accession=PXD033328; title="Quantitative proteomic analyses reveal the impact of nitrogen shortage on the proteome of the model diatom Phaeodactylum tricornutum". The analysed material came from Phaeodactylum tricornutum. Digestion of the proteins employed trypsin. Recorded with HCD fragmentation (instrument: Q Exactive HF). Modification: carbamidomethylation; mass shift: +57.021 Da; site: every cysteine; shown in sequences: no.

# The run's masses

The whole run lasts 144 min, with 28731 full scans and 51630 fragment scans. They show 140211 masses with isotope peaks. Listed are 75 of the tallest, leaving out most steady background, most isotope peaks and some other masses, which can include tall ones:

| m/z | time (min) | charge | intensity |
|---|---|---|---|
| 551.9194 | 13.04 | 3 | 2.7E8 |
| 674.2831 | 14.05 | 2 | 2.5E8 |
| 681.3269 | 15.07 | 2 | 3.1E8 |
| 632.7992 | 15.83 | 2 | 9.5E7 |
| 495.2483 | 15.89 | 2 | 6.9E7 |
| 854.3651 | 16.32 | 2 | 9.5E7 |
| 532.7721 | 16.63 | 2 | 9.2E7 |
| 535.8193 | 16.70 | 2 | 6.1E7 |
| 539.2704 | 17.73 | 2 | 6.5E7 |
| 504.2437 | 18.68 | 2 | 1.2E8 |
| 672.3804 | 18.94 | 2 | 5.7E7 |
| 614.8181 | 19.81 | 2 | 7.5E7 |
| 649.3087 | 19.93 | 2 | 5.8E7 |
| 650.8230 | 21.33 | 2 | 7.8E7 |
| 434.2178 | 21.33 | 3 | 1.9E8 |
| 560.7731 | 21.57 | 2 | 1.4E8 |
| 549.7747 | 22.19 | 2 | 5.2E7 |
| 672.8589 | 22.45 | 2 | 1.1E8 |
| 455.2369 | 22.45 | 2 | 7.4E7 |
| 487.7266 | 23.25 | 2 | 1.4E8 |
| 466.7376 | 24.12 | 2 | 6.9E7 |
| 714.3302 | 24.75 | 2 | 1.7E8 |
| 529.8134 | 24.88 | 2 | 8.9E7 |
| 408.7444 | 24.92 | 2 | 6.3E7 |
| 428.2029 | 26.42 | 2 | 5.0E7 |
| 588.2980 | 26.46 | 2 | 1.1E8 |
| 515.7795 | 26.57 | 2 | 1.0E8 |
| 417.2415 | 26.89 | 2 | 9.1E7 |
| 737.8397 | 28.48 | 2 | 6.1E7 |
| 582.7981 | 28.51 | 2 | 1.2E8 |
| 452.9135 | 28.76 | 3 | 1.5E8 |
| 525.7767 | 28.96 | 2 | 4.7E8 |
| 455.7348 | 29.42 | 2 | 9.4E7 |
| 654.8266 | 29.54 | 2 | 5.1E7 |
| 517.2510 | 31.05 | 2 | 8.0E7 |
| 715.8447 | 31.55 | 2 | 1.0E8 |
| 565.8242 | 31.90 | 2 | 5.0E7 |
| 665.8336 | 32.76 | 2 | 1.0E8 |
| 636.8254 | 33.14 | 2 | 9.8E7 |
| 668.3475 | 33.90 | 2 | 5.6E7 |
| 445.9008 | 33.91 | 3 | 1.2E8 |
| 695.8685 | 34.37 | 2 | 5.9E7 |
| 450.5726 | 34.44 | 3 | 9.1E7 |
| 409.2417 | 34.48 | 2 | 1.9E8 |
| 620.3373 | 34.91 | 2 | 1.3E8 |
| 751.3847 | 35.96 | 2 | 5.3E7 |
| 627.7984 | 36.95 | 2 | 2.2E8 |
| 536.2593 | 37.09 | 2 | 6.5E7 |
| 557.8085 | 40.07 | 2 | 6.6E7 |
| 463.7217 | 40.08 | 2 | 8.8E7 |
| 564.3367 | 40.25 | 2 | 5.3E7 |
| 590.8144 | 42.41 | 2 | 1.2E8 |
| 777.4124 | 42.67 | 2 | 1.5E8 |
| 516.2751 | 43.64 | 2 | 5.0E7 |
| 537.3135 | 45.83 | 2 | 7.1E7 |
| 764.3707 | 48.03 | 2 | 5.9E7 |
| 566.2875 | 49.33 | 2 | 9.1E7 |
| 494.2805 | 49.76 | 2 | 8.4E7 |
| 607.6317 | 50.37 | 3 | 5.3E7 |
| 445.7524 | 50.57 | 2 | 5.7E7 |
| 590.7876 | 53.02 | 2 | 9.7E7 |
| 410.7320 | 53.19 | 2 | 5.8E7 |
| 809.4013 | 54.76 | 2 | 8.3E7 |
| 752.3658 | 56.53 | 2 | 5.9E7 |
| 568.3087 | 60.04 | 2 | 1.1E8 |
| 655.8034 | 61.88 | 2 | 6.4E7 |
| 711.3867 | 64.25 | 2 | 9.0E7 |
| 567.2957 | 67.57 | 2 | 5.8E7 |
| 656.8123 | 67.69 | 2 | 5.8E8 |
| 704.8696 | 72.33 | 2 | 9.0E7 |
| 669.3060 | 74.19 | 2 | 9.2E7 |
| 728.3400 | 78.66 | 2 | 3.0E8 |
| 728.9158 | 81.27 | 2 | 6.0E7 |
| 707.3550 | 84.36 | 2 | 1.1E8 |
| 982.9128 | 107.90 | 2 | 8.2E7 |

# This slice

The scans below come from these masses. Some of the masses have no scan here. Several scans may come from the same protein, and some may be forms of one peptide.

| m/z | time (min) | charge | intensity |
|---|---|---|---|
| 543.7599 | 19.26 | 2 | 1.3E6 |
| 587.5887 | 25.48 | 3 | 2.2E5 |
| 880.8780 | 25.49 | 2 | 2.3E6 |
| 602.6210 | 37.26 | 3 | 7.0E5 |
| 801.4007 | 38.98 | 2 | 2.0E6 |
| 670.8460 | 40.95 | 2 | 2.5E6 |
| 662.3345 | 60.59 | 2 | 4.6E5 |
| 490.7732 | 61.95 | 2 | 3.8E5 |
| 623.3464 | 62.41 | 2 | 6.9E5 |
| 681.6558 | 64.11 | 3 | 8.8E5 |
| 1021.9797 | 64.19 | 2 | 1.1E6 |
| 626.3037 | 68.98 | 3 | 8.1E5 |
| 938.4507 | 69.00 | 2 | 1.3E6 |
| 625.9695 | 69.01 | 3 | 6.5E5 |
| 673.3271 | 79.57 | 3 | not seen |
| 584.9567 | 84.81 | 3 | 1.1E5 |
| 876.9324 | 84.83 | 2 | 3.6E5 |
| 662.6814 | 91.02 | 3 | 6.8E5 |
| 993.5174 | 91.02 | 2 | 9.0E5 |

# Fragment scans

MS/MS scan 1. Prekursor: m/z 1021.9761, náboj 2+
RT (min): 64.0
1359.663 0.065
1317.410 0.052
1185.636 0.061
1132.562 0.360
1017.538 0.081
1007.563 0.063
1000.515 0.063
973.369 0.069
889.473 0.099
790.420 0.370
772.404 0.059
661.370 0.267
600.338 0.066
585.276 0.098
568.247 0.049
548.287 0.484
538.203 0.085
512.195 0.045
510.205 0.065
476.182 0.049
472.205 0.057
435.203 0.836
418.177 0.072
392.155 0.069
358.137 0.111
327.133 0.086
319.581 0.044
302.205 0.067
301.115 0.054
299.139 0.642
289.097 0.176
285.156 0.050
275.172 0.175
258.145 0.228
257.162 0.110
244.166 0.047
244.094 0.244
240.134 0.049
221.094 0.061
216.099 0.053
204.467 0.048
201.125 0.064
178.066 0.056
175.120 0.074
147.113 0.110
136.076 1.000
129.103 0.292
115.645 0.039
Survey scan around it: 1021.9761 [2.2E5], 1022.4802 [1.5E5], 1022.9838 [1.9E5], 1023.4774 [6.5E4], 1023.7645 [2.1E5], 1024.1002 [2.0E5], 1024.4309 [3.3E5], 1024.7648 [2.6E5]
Best match: YYGGNENIDQVELLCQK
Posterior probability: 99%
Annotation: 147.113 (y(1)), 275.172 (y(2)), 435.203 (y(3)), 548.287 (y(4)), 661.370 (y(5)), 790.420 (y(6)), 889.473 (y(7)), 1017.538 (y(8)), 1132.562 (y(9)), 327.133 (b(2)), 129.103 (y(1)-H2O), 257.162 (y(2)-H2O), 258.145 (y(2)-NH3), 418.177 (y(3)-NH3), 772.404 (y(6)-H2O), 1000.515 (y(8)-NH3), 538.203 (b(5)-NH3), 299.139 (a(2)), 216.099 (NE-CO internal), 221.094 (YG internal), 244.094 (NE internal), 289.097 (CQ internal), 301.115 (GNE internal), 358.137 (NEN internal), 392.155 (YGGN internal), 472.205 (ENID internal), 136.076 (imm(Y))

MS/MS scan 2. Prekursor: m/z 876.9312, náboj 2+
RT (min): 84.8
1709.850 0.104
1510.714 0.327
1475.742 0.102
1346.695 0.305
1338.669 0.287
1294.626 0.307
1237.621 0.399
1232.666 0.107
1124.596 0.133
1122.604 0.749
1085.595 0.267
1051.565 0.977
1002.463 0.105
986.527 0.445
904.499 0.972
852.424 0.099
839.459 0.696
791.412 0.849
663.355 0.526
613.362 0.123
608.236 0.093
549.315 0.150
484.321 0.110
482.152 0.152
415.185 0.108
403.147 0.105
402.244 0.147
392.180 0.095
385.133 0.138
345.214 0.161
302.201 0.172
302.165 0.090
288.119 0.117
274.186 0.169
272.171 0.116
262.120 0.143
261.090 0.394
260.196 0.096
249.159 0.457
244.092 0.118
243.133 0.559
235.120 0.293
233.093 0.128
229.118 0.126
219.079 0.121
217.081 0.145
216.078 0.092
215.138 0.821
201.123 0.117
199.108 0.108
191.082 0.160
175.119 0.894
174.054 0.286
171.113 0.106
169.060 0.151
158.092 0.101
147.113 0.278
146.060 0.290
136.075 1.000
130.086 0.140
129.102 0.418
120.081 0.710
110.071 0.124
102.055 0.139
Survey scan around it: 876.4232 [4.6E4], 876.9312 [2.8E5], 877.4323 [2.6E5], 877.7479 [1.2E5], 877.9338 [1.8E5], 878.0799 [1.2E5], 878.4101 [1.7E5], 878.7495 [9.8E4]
Best match: IEGDTDAFLQNFQVR
Posterior probability: 99%
Annotation: 175.119 (y(1)), 274.186 (y(2)), 402.244 (y(3)), 549.315 (y(4)), 663.355 (y(5)), 791.412 (y(6)), 904.499 (y(7)), 1051.565 (y(8)), 1122.604 (y(9)), 1237.621 (y(10)), 1338.669 (y(11)), 1510.714 (y(13)), 243.133 (b(2)), 415.185 (b(4)), 158.092 (y(1)-NH3), 215.138 (a(2)), 217.081 (DT internal), 262.120 (NF internal), 288.119 (TDA internal), 403.147 (EGDT internal), 102.055 (imm(E)), 120.081 (imm(F))

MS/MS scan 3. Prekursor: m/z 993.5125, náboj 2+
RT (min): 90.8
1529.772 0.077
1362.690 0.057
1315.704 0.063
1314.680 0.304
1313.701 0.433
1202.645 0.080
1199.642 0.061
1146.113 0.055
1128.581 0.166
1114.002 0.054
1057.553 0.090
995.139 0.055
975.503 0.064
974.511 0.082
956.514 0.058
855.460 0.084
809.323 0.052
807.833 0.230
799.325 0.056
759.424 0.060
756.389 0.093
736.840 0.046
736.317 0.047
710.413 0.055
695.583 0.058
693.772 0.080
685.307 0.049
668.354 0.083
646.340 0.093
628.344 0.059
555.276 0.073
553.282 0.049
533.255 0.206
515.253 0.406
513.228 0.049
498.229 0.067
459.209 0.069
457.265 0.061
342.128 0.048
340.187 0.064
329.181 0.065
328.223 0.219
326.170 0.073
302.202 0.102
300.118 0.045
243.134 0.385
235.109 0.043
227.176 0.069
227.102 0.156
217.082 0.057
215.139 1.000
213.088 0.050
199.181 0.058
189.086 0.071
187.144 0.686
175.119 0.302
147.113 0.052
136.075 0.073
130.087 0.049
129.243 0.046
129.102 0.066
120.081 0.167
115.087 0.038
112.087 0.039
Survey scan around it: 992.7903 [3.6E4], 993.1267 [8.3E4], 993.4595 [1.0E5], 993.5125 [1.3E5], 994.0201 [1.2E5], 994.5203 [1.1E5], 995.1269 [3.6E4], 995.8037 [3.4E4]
Best match: TLLETDPELSQLIEQEK
Posterior probability: 99%
Annotation: 147.113 (y(1)), 533.255 (y(4)), 646.340 (y(5)), 759.424 (y(6)), 974.511 (y(8)), 1313.701 (y(11)), 1529.772 (y(13)), 215.139 (b(2)), 328.223 (b(3)), 457.265 (b(4)), 129.102 (y(1)-H2O), 130.087 (y(1)-NH3), 756.389 (y(13)-H2O 2+), 187.144 (a(2)), 189.086 (TD-CO internal), 199.181 (LL-CO internal), 213.088 (DP internal), 217.082 (TD internal), 227.102 (PE internal), 227.176 (LL internal), 243.134 (LE internal), 329.181 (LSQ internal), 340.187 (PEL internal), 342.128 (DPE internal), 459.209 (LETD internal), 555.276 (PELSQ internal)

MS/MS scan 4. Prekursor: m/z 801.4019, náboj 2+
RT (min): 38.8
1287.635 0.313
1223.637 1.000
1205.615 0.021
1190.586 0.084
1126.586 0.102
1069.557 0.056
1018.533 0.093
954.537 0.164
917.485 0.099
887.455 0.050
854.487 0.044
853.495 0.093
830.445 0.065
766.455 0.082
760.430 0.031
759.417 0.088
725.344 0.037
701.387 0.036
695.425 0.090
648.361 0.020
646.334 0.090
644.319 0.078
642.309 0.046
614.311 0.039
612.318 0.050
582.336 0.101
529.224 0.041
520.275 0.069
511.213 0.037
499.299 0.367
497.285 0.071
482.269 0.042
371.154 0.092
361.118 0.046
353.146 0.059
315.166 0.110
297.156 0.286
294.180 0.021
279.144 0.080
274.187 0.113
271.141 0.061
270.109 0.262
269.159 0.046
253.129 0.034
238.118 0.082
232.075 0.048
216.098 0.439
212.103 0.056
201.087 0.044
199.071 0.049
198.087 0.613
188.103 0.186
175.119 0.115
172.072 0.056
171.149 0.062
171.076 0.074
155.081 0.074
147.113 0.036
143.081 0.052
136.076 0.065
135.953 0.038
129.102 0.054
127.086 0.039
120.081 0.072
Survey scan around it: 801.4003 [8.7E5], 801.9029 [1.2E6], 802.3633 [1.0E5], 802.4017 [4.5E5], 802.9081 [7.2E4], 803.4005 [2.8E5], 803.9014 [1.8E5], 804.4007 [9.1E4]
Best match: NTVPGDTSALM(+15.99)PGGIR
Posterior probability: 99%
Annotation: 175.119 (y(1)), 499.299 (y(5)), 646.334 (y(6)), 759.417 (y(7)), 917.485 (y(9)), 1018.533 (y(10)), 1190.586 (y(12)), 1287.635 (y(13)), 644.319 (y(13) 2+), 216.098 (b(2)), 315.166 (b(3)), 482.269 (y(5)-NH3), 582.336 (y(6)-CH4SO), 766.455 (y(8)-CH4SO), 954.537 (y(10)-CH4SO), 1069.557 (y(11)-CH4SO), 1126.586 (y(12)-CH4SO), 1223.637 (y(13)-CH4SO), 612.318 (y(13)-CH4SO 2+), 198.087 (b(2)-H2O), 199.071 (b(2)-NH3), 297.156 (b(3)-H2O), 188.103 (a(2)), 127.086 (PG-CO internal), 155.081 (PG internal), 212.103 (PGG internal), 270.109 (PGD internal), 371.154 (PGDT internal), 529.224 (PGDTSA internal)

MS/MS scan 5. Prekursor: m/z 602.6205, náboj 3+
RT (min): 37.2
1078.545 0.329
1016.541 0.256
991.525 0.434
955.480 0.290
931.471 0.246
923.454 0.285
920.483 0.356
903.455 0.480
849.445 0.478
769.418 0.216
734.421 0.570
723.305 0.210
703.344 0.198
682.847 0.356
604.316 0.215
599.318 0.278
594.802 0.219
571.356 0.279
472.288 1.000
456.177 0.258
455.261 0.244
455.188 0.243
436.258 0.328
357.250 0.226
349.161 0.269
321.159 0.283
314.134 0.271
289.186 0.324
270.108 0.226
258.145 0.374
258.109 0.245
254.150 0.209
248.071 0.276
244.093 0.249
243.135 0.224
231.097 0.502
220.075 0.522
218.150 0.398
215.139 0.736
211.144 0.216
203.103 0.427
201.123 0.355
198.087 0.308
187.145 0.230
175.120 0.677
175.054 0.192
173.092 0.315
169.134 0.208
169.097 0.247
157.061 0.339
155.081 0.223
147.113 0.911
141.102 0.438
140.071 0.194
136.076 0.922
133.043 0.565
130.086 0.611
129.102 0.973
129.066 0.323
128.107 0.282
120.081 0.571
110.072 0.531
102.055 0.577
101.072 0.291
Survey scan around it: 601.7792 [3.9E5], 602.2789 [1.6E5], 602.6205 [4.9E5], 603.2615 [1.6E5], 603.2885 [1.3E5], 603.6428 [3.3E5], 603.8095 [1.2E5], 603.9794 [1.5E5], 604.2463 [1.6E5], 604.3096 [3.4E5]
Best match: LESFNHELLNSSCQK
Posterior probability: 60%
Other possibilities: anything else, 40%
Annotation: 147.113 (y(1)), 723.305 (y(6)), 243.135 (b(2)), 129.102 (y(1)-H2O), 130.086 (y(1)-NH3), 258.145 (y(2)-NH3), 931.471 (y(8)-H2O), 215.139 (a(2)), 101.072 (imm(Q)), 102.055 (imm(E)), 110.072 (imm(H)), 120.081 (imm(F)), 133.043 (imm(C(cam)))

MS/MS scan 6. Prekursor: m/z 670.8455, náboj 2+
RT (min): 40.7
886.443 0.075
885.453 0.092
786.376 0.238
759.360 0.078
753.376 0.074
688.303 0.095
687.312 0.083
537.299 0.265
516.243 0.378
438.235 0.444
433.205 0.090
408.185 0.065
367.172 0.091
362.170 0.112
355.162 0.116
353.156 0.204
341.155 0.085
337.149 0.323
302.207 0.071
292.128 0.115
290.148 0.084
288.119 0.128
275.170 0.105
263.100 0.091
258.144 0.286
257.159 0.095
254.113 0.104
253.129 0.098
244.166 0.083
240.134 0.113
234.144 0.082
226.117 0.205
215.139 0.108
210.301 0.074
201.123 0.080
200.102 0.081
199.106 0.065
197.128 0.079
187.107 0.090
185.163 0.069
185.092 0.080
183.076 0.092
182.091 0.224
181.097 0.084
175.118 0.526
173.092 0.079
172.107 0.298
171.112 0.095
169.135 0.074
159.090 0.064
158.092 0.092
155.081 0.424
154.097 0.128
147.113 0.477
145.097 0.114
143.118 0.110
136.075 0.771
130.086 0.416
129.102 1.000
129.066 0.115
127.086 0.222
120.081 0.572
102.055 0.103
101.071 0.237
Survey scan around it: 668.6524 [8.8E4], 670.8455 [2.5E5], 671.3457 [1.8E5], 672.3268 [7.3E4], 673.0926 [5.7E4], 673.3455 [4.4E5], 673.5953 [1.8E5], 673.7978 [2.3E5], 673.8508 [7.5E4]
Best match: QAATADFVVYQK
Posterior probability: 90%
Annotation: 147.113 (y(1)), 275.170 (y(2)), 438.235 (y(3)), 537.299 (y(4)), 200.102 (b(2)), 129.102 (y(1)-H2O), 130.086 (y(1)-NH3), 257.159 (y(2)-H2O), 258.144 (y(2)-NH3), 182.091 (b(2)-H2O), 183.076 (b(2)-NH3), 253.129 (b(3)-H2O), 254.113 (b(3)-NH3), 355.162 (b(4)-NH3), 687.312 (b(7)-H2O), 688.303 (b(7)-NH3), 786.376 (b(8)-H2O), 885.453 (b(9)-H2O), 101.071 (a(1)), 172.107 (a(2)), 145.097 (AT-CO internal), 155.081 (AT-H2O internal), 173.092 (AT internal), 263.100 (DF internal), 288.119 (TAD internal), 292.128 (YQ internal), 362.170 (DFV internal), 433.205 (ADFV internal), 120.081 (imm(F)), 136.075 (imm(Y))

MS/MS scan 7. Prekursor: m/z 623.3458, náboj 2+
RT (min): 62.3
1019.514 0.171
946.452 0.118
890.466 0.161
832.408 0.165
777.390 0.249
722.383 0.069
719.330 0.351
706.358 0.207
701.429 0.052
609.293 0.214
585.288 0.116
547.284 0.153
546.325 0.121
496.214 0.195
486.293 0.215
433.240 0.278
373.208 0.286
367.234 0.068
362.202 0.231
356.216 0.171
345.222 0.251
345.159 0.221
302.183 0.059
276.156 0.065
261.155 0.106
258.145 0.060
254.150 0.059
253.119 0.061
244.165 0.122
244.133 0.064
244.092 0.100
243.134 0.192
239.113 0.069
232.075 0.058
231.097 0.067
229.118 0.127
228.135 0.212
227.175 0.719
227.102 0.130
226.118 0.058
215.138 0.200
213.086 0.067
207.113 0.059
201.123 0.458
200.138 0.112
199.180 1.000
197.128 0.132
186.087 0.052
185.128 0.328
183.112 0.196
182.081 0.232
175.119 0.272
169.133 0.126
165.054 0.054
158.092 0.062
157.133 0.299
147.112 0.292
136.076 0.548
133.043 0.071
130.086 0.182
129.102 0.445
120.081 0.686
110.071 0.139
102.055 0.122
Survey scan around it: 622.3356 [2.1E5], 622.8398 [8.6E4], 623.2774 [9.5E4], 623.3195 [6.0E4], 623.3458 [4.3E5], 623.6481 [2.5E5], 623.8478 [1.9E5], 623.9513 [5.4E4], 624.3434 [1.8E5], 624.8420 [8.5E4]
Best match: ILELACIATNK
Posterior probability: 99%
Annotation: 147.112 (y(1)), 261.155 (y(2)), 362.202 (y(3)), 433.240 (y(4)), 546.325 (y(5)), 706.358 (y(6)), 777.390 (y(7)), 890.466 (y(8)), 1019.514 (y(9)), 227.175 (b(2)), 356.216 (b(3)), 129.102 (y(1)-H2O), 130.086 (y(1)-NH3), 199.180 (a(2)), 345.159 (LAC internal), 102.055 (imm(E)), 133.043 (imm(C(cam)))

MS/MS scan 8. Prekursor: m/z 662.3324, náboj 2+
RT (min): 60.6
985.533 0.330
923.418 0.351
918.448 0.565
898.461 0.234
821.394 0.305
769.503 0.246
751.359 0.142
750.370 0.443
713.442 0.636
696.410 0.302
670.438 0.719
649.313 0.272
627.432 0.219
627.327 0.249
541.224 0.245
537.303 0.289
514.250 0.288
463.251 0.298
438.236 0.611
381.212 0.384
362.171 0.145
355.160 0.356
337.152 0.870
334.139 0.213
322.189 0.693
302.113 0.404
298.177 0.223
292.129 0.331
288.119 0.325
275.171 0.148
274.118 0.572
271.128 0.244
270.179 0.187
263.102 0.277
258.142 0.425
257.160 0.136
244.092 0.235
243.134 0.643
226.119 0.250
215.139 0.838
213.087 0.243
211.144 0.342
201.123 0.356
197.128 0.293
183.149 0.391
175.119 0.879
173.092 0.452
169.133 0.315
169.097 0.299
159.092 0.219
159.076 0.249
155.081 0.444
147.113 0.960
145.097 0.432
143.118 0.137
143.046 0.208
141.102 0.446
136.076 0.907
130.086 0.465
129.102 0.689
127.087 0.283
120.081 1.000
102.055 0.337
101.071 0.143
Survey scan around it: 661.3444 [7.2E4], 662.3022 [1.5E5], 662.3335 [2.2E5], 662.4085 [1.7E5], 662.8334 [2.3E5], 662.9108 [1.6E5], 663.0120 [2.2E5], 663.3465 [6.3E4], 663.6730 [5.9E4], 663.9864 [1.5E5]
Relative to scan 6, the neutral mass is about 17.03 Da lighter. Recurring here: scan 6's y(1), y(2), y(3) and y(4).
Best match: (-17.03)-QAATADFVVYQK
Posterior probability: 99%
Annotation: 147.113 (y(1)), 275.171 (y(2)), 438.236 (y(3)), 537.303 (y(4)), 898.461 (y(7)), 355.160 (b(4)), 541.224 (b(6)), 129.102 (y(1)-H2O), 130.086 (y(1)-NH3), 257.160 (y(2)-H2O), 258.142 (y(2)-NH3), 337.152 (b(4)-H2O), 155.081 (a(2)), 226.119 (a(3)), 288.119 (TAD internal), 334.139 (ADF internal), 362.171 (DFV internal), 101.071 (imm(Q)), 120.081 (imm(F)), 136.076 (imm(Y))
Likely interfering peptide: LPISTDVTELPATGEGASTK, charge 3, m/z 663.01; its peaks: 211.144 (b(2)), 463.251 (y(5)), 649.313 (y(7)), 821.394 (y(9)), 918.448 (y(10))

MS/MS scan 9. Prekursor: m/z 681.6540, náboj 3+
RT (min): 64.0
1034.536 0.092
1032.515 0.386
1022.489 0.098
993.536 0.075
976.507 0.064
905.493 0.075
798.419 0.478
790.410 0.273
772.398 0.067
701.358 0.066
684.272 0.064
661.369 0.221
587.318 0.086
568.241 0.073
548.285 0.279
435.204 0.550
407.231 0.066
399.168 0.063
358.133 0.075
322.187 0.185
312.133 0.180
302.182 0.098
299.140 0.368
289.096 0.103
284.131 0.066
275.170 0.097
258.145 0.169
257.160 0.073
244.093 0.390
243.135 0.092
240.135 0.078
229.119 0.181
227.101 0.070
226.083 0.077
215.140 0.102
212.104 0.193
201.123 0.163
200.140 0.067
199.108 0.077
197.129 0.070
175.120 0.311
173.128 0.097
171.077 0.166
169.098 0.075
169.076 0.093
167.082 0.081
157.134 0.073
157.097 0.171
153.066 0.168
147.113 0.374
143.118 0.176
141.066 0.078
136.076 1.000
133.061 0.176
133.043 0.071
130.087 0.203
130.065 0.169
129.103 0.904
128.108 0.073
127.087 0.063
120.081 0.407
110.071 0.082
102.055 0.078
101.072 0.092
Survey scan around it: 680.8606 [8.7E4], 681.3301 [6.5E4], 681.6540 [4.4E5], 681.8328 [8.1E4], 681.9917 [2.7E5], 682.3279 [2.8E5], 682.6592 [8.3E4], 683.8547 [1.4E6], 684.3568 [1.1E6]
Same neutral mass as scan 1, at another charge and at about the same time. The peaks in common include scan 1's y(1), y(2), y(3), y(4), y(5) and y(6).
Best match: YYGGNENIDQVELLCQK
Posterior probability: 90%
Annotation: 147.113 (y(1)), 275.170 (y(2)), 435.204 (y(3)), 548.285 (y(4)), 661.369 (y(5)), 790.410 (y(6)), 129.103 (y(1)-H2O), 130.087 (y(1)-NH3), 257.160 (y(2)-H2O), 258.145 (y(2)-NH3), 772.398 (y(6)-H2O), 299.140 (a(2)), 358.133 (NEN internal), 101.072 (imm(Q)), 102.055 (imm(E)), 133.043 (imm(C(cam))), 136.076 (imm(Y))

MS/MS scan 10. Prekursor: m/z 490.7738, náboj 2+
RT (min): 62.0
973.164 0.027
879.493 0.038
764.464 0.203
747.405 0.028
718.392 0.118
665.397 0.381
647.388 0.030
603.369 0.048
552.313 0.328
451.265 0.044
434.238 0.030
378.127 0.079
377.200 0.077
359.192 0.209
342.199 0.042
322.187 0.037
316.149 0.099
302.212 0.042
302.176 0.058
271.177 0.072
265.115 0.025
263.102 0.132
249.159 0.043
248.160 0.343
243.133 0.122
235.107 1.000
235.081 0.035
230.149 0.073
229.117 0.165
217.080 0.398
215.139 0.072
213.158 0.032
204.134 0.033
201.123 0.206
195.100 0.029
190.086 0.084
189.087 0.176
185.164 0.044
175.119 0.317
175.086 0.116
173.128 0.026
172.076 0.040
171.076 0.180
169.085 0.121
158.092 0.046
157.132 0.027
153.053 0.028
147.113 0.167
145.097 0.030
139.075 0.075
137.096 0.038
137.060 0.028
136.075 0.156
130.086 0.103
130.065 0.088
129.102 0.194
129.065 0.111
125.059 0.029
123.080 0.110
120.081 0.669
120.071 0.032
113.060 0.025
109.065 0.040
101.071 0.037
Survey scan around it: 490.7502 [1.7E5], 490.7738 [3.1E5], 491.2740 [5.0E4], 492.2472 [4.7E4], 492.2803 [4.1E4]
Best match: TDVLTYLR
Posterior probability: 99%
Annotation: 175.119 (y(1)), 451.265 (y(3)), 552.313 (y(4)), 665.397 (y(5)), 764.464 (y(6)), 879.493 (y(7)), 217.080 (b(2)), 316.149 (b(3)), 158.092 (y(1)-NH3), 271.177 (y(2)-NH3), 434.238 (y(3)-NH3), 647.388 (y(5)-H2O), 189.087 (a(2)), 136.075 (imm(Y))

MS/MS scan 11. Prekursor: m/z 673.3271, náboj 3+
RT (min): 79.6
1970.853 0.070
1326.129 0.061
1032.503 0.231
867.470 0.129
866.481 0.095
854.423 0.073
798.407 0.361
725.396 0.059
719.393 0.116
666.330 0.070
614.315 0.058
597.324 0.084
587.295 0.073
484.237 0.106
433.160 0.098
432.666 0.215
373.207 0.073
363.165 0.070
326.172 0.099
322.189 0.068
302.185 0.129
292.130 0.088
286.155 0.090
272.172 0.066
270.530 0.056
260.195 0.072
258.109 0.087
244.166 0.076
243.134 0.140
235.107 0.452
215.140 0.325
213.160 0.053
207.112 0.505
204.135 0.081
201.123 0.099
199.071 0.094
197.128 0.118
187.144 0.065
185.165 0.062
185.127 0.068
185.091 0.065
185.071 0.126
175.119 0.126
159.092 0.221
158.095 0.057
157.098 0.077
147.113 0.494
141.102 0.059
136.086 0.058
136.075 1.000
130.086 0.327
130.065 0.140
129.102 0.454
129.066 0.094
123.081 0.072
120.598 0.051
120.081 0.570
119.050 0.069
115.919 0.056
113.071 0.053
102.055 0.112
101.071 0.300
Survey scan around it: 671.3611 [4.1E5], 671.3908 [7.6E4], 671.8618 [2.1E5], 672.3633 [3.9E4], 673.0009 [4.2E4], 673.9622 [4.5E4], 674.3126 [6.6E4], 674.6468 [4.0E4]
Best match: unassigned

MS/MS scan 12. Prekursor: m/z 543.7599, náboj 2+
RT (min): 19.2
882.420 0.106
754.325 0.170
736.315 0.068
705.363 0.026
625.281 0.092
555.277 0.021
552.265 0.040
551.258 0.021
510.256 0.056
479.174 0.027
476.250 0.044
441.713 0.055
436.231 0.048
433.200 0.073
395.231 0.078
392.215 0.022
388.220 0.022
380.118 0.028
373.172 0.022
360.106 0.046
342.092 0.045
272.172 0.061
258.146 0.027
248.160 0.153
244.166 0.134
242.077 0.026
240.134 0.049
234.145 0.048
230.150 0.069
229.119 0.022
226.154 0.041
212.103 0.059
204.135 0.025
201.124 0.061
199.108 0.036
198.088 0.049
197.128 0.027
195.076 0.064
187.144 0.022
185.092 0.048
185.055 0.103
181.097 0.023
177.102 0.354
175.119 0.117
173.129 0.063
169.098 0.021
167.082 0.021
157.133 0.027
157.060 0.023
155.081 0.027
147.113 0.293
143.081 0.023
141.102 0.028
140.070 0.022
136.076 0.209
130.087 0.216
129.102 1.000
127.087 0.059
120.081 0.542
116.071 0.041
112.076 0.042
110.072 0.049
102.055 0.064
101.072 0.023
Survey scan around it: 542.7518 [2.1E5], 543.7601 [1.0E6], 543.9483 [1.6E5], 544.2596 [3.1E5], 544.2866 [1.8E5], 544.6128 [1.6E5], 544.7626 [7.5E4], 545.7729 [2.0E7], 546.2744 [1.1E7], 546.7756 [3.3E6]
Best match: GFKEDDFTK
Posterior probability: 99%
Annotation: 147.113 (y(1)), 248.160 (y(2)), 395.231 (y(3)), 510.256 (y(4)), 625.281 (y(5)), 754.325 (y(6)), 882.420 (y(7)), 441.713 (y(7) 2+), 129.102 (y(1)-H2O), 130.087 (y(1)-NH3), 230.150 (y(2)-H2O), 736.315 (y(6)-H2O), 433.200 (y(7)-NH3 2+), 177.102 (a(2)), 240.134 (KE-H2O internal), 258.146 (KE internal), 342.092 (EDD-H2O internal), 360.106 (EDD internal), 373.172 (KED internal), 479.174 (DDFT internal), 102.055 (imm(E)), 120.081 (imm(F))

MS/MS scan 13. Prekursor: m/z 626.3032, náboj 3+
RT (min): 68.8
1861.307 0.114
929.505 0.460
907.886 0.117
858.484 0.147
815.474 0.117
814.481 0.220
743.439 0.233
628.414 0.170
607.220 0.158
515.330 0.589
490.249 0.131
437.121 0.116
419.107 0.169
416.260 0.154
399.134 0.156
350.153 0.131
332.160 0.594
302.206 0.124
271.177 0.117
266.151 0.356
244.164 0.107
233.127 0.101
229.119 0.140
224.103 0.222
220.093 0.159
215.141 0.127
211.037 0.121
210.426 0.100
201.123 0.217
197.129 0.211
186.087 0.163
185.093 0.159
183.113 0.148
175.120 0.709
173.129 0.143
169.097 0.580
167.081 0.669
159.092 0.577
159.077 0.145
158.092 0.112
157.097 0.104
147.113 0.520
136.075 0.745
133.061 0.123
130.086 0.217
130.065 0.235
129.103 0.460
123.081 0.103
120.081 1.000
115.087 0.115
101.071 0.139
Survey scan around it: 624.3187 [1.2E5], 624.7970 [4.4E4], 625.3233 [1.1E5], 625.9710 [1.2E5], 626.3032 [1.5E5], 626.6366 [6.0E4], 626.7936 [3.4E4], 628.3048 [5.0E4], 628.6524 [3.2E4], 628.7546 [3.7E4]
Best match: EM(+15.99)CAVGPSVDADLVQLR via the M+1 peak
Posterior probability: 99%
Annotation: 175.120 (y(1)), 416.260 (y(3)), 515.330 (y(4)), 628.414 (y(5)), 743.439 (y(6)), 814.481 (y(7)), 929.505 (y(8)), 437.121 (b(3)), 607.220 (b(5)), 158.092 (y(1)-NH3), 271.177 (y(2)-NH3), 419.107 (b(3)-H2O), 101.071 (imm(Q))

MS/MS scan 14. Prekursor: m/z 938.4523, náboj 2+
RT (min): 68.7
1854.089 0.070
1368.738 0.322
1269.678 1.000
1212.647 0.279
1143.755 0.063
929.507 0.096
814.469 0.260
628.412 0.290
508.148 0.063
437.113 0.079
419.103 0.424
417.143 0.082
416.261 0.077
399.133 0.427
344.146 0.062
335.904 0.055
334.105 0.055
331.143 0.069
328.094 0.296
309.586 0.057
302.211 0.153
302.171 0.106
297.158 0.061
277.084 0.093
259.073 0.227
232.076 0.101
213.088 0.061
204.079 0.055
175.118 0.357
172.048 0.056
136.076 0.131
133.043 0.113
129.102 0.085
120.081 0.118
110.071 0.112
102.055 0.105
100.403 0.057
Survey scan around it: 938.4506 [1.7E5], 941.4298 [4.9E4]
Best match: EM(+15.99)CAVGPSVDADLVQLR
Posterior probability: 99%
Annotation: 175.118 (y(1)), 416.261 (y(3)), 628.412 (y(5)), 814.469 (y(7)), 929.507 (y(8)), 1212.647 (y(11)), 1269.678 (y(12)), 1368.738 (y(13)), 277.084 (b(2)), 437.113 (b(3)), 508.148 (b(4)), 213.088 (b(2)-CH4SO), 259.073 (b(2)-H2O), 419.103 (b(3)-H2O), 102.055 (a(1)), 204.079 (CA-CO internal), 232.076 (CA internal), 331.143 (CAV internal), 133.043 (imm(C(cam)))

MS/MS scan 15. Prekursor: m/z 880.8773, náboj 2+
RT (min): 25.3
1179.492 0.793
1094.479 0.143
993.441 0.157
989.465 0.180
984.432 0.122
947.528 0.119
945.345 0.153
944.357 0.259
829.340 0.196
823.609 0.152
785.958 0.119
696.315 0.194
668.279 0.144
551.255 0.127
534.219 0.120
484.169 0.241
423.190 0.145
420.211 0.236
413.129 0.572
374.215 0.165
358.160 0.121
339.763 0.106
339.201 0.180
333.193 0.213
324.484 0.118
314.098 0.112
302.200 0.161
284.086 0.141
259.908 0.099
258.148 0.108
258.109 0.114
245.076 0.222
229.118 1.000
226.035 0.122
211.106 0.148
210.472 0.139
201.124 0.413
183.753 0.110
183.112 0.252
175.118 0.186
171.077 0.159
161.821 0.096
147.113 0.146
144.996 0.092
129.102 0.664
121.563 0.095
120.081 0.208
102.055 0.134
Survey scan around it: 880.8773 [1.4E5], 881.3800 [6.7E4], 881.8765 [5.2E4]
Best match: LDESTGTIDYDQM(+15.99)EK
Posterior probability: 99%
Annotation: 147.113 (y(1)), 423.190 (y(3)), 551.255 (y(4)), 829.340 (y(6)), 944.357 (y(7)), 229.118 (b(2)), 358.160 (b(3)), 129.102 (y(1)-H2O), 258.148 (y(2)-H2O), 534.219 (y(4)-NH3), 211.106 (b(2)-H2O), 201.124 (a(2)), 102.055 (imm(E))

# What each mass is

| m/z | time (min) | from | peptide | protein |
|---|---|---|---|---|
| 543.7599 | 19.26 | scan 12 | GFKEDDFTK | SHMT2 |
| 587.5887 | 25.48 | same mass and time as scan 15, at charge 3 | LDESTGTIDYDQM(+15.99)EK | SHMT2 |
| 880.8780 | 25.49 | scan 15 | LDESTGTIDYDQM(+15.99)EK | SHMT2 |
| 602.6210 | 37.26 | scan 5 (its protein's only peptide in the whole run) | LESFNHELLNSSCQK (uncertain) | rps10, if the peptide is right (rests on one peptide) |
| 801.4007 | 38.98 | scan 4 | NTVPGDTSALM(+15.99)PGGIR | SHMT2 |
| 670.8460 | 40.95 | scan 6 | QAATADFVVYQK | SHMT2 |
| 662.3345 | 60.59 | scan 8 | (-17.03)-QAATADFVVYQK | SHMT2 |
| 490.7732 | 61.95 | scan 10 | TDVLTYLR | Dihydrolipoamide acetyltransferase component of pyruvate dehydrogenase complex (B7FTL5) |
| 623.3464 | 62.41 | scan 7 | ILELACIATNK | SHMT2 |
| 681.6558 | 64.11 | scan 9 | YYGGNENIDQVELLCQK | SHMT2 |
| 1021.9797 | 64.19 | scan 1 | YYGGNENIDQVELLCQK | SHMT2 |
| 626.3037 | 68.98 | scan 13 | EM(+15.99)CAVGPSVDADLVQLR via the M+1 peak | SHMT2 |
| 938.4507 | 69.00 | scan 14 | EM(+15.99)CAVGPSVDADLVQLR | SHMT2 |
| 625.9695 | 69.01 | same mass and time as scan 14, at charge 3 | EM(+15.99)CAVGPSVDADLVQLR | SHMT2 |
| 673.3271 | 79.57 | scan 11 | unassigned | - |
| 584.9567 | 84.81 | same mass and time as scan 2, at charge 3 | IEGDTDAFLQNFQVR | Dihydrolipoamide acetyltransferase component of pyruvate dehydrogenase complex (B7FTL5) |
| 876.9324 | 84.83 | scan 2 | IEGDTDAFLQNFQVR | Dihydrolipoamide acetyltransferase component of pyruvate dehydrogenase complex (B7FTL5) |
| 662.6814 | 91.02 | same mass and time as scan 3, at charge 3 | TLLETDPELSQLIEQEK | SHMT2 |
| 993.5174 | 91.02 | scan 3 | TLLETDPELSQLIEQEK | SHMT2 |

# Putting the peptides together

- Scans 1, 3, 4, 6, 7, 8, 9, 12, 13, 14 and 15: 8 peptides of Serine hydroxymethyltransferase (SHMT2, B7FQ66). These scans cover residues 29-45, 86-102, 178-192, 321-332, 380-406, 416-424 and 453-469 of its 501 residues.
- Scans 2 and 10: 2 peptides of Dihydrolipoamide acetyltransferase component of pyruvate dehydrogenase complex (DHLTA_4, B7FTL5). These scans cover residues 241-248 and 355-369 of its 525 residues.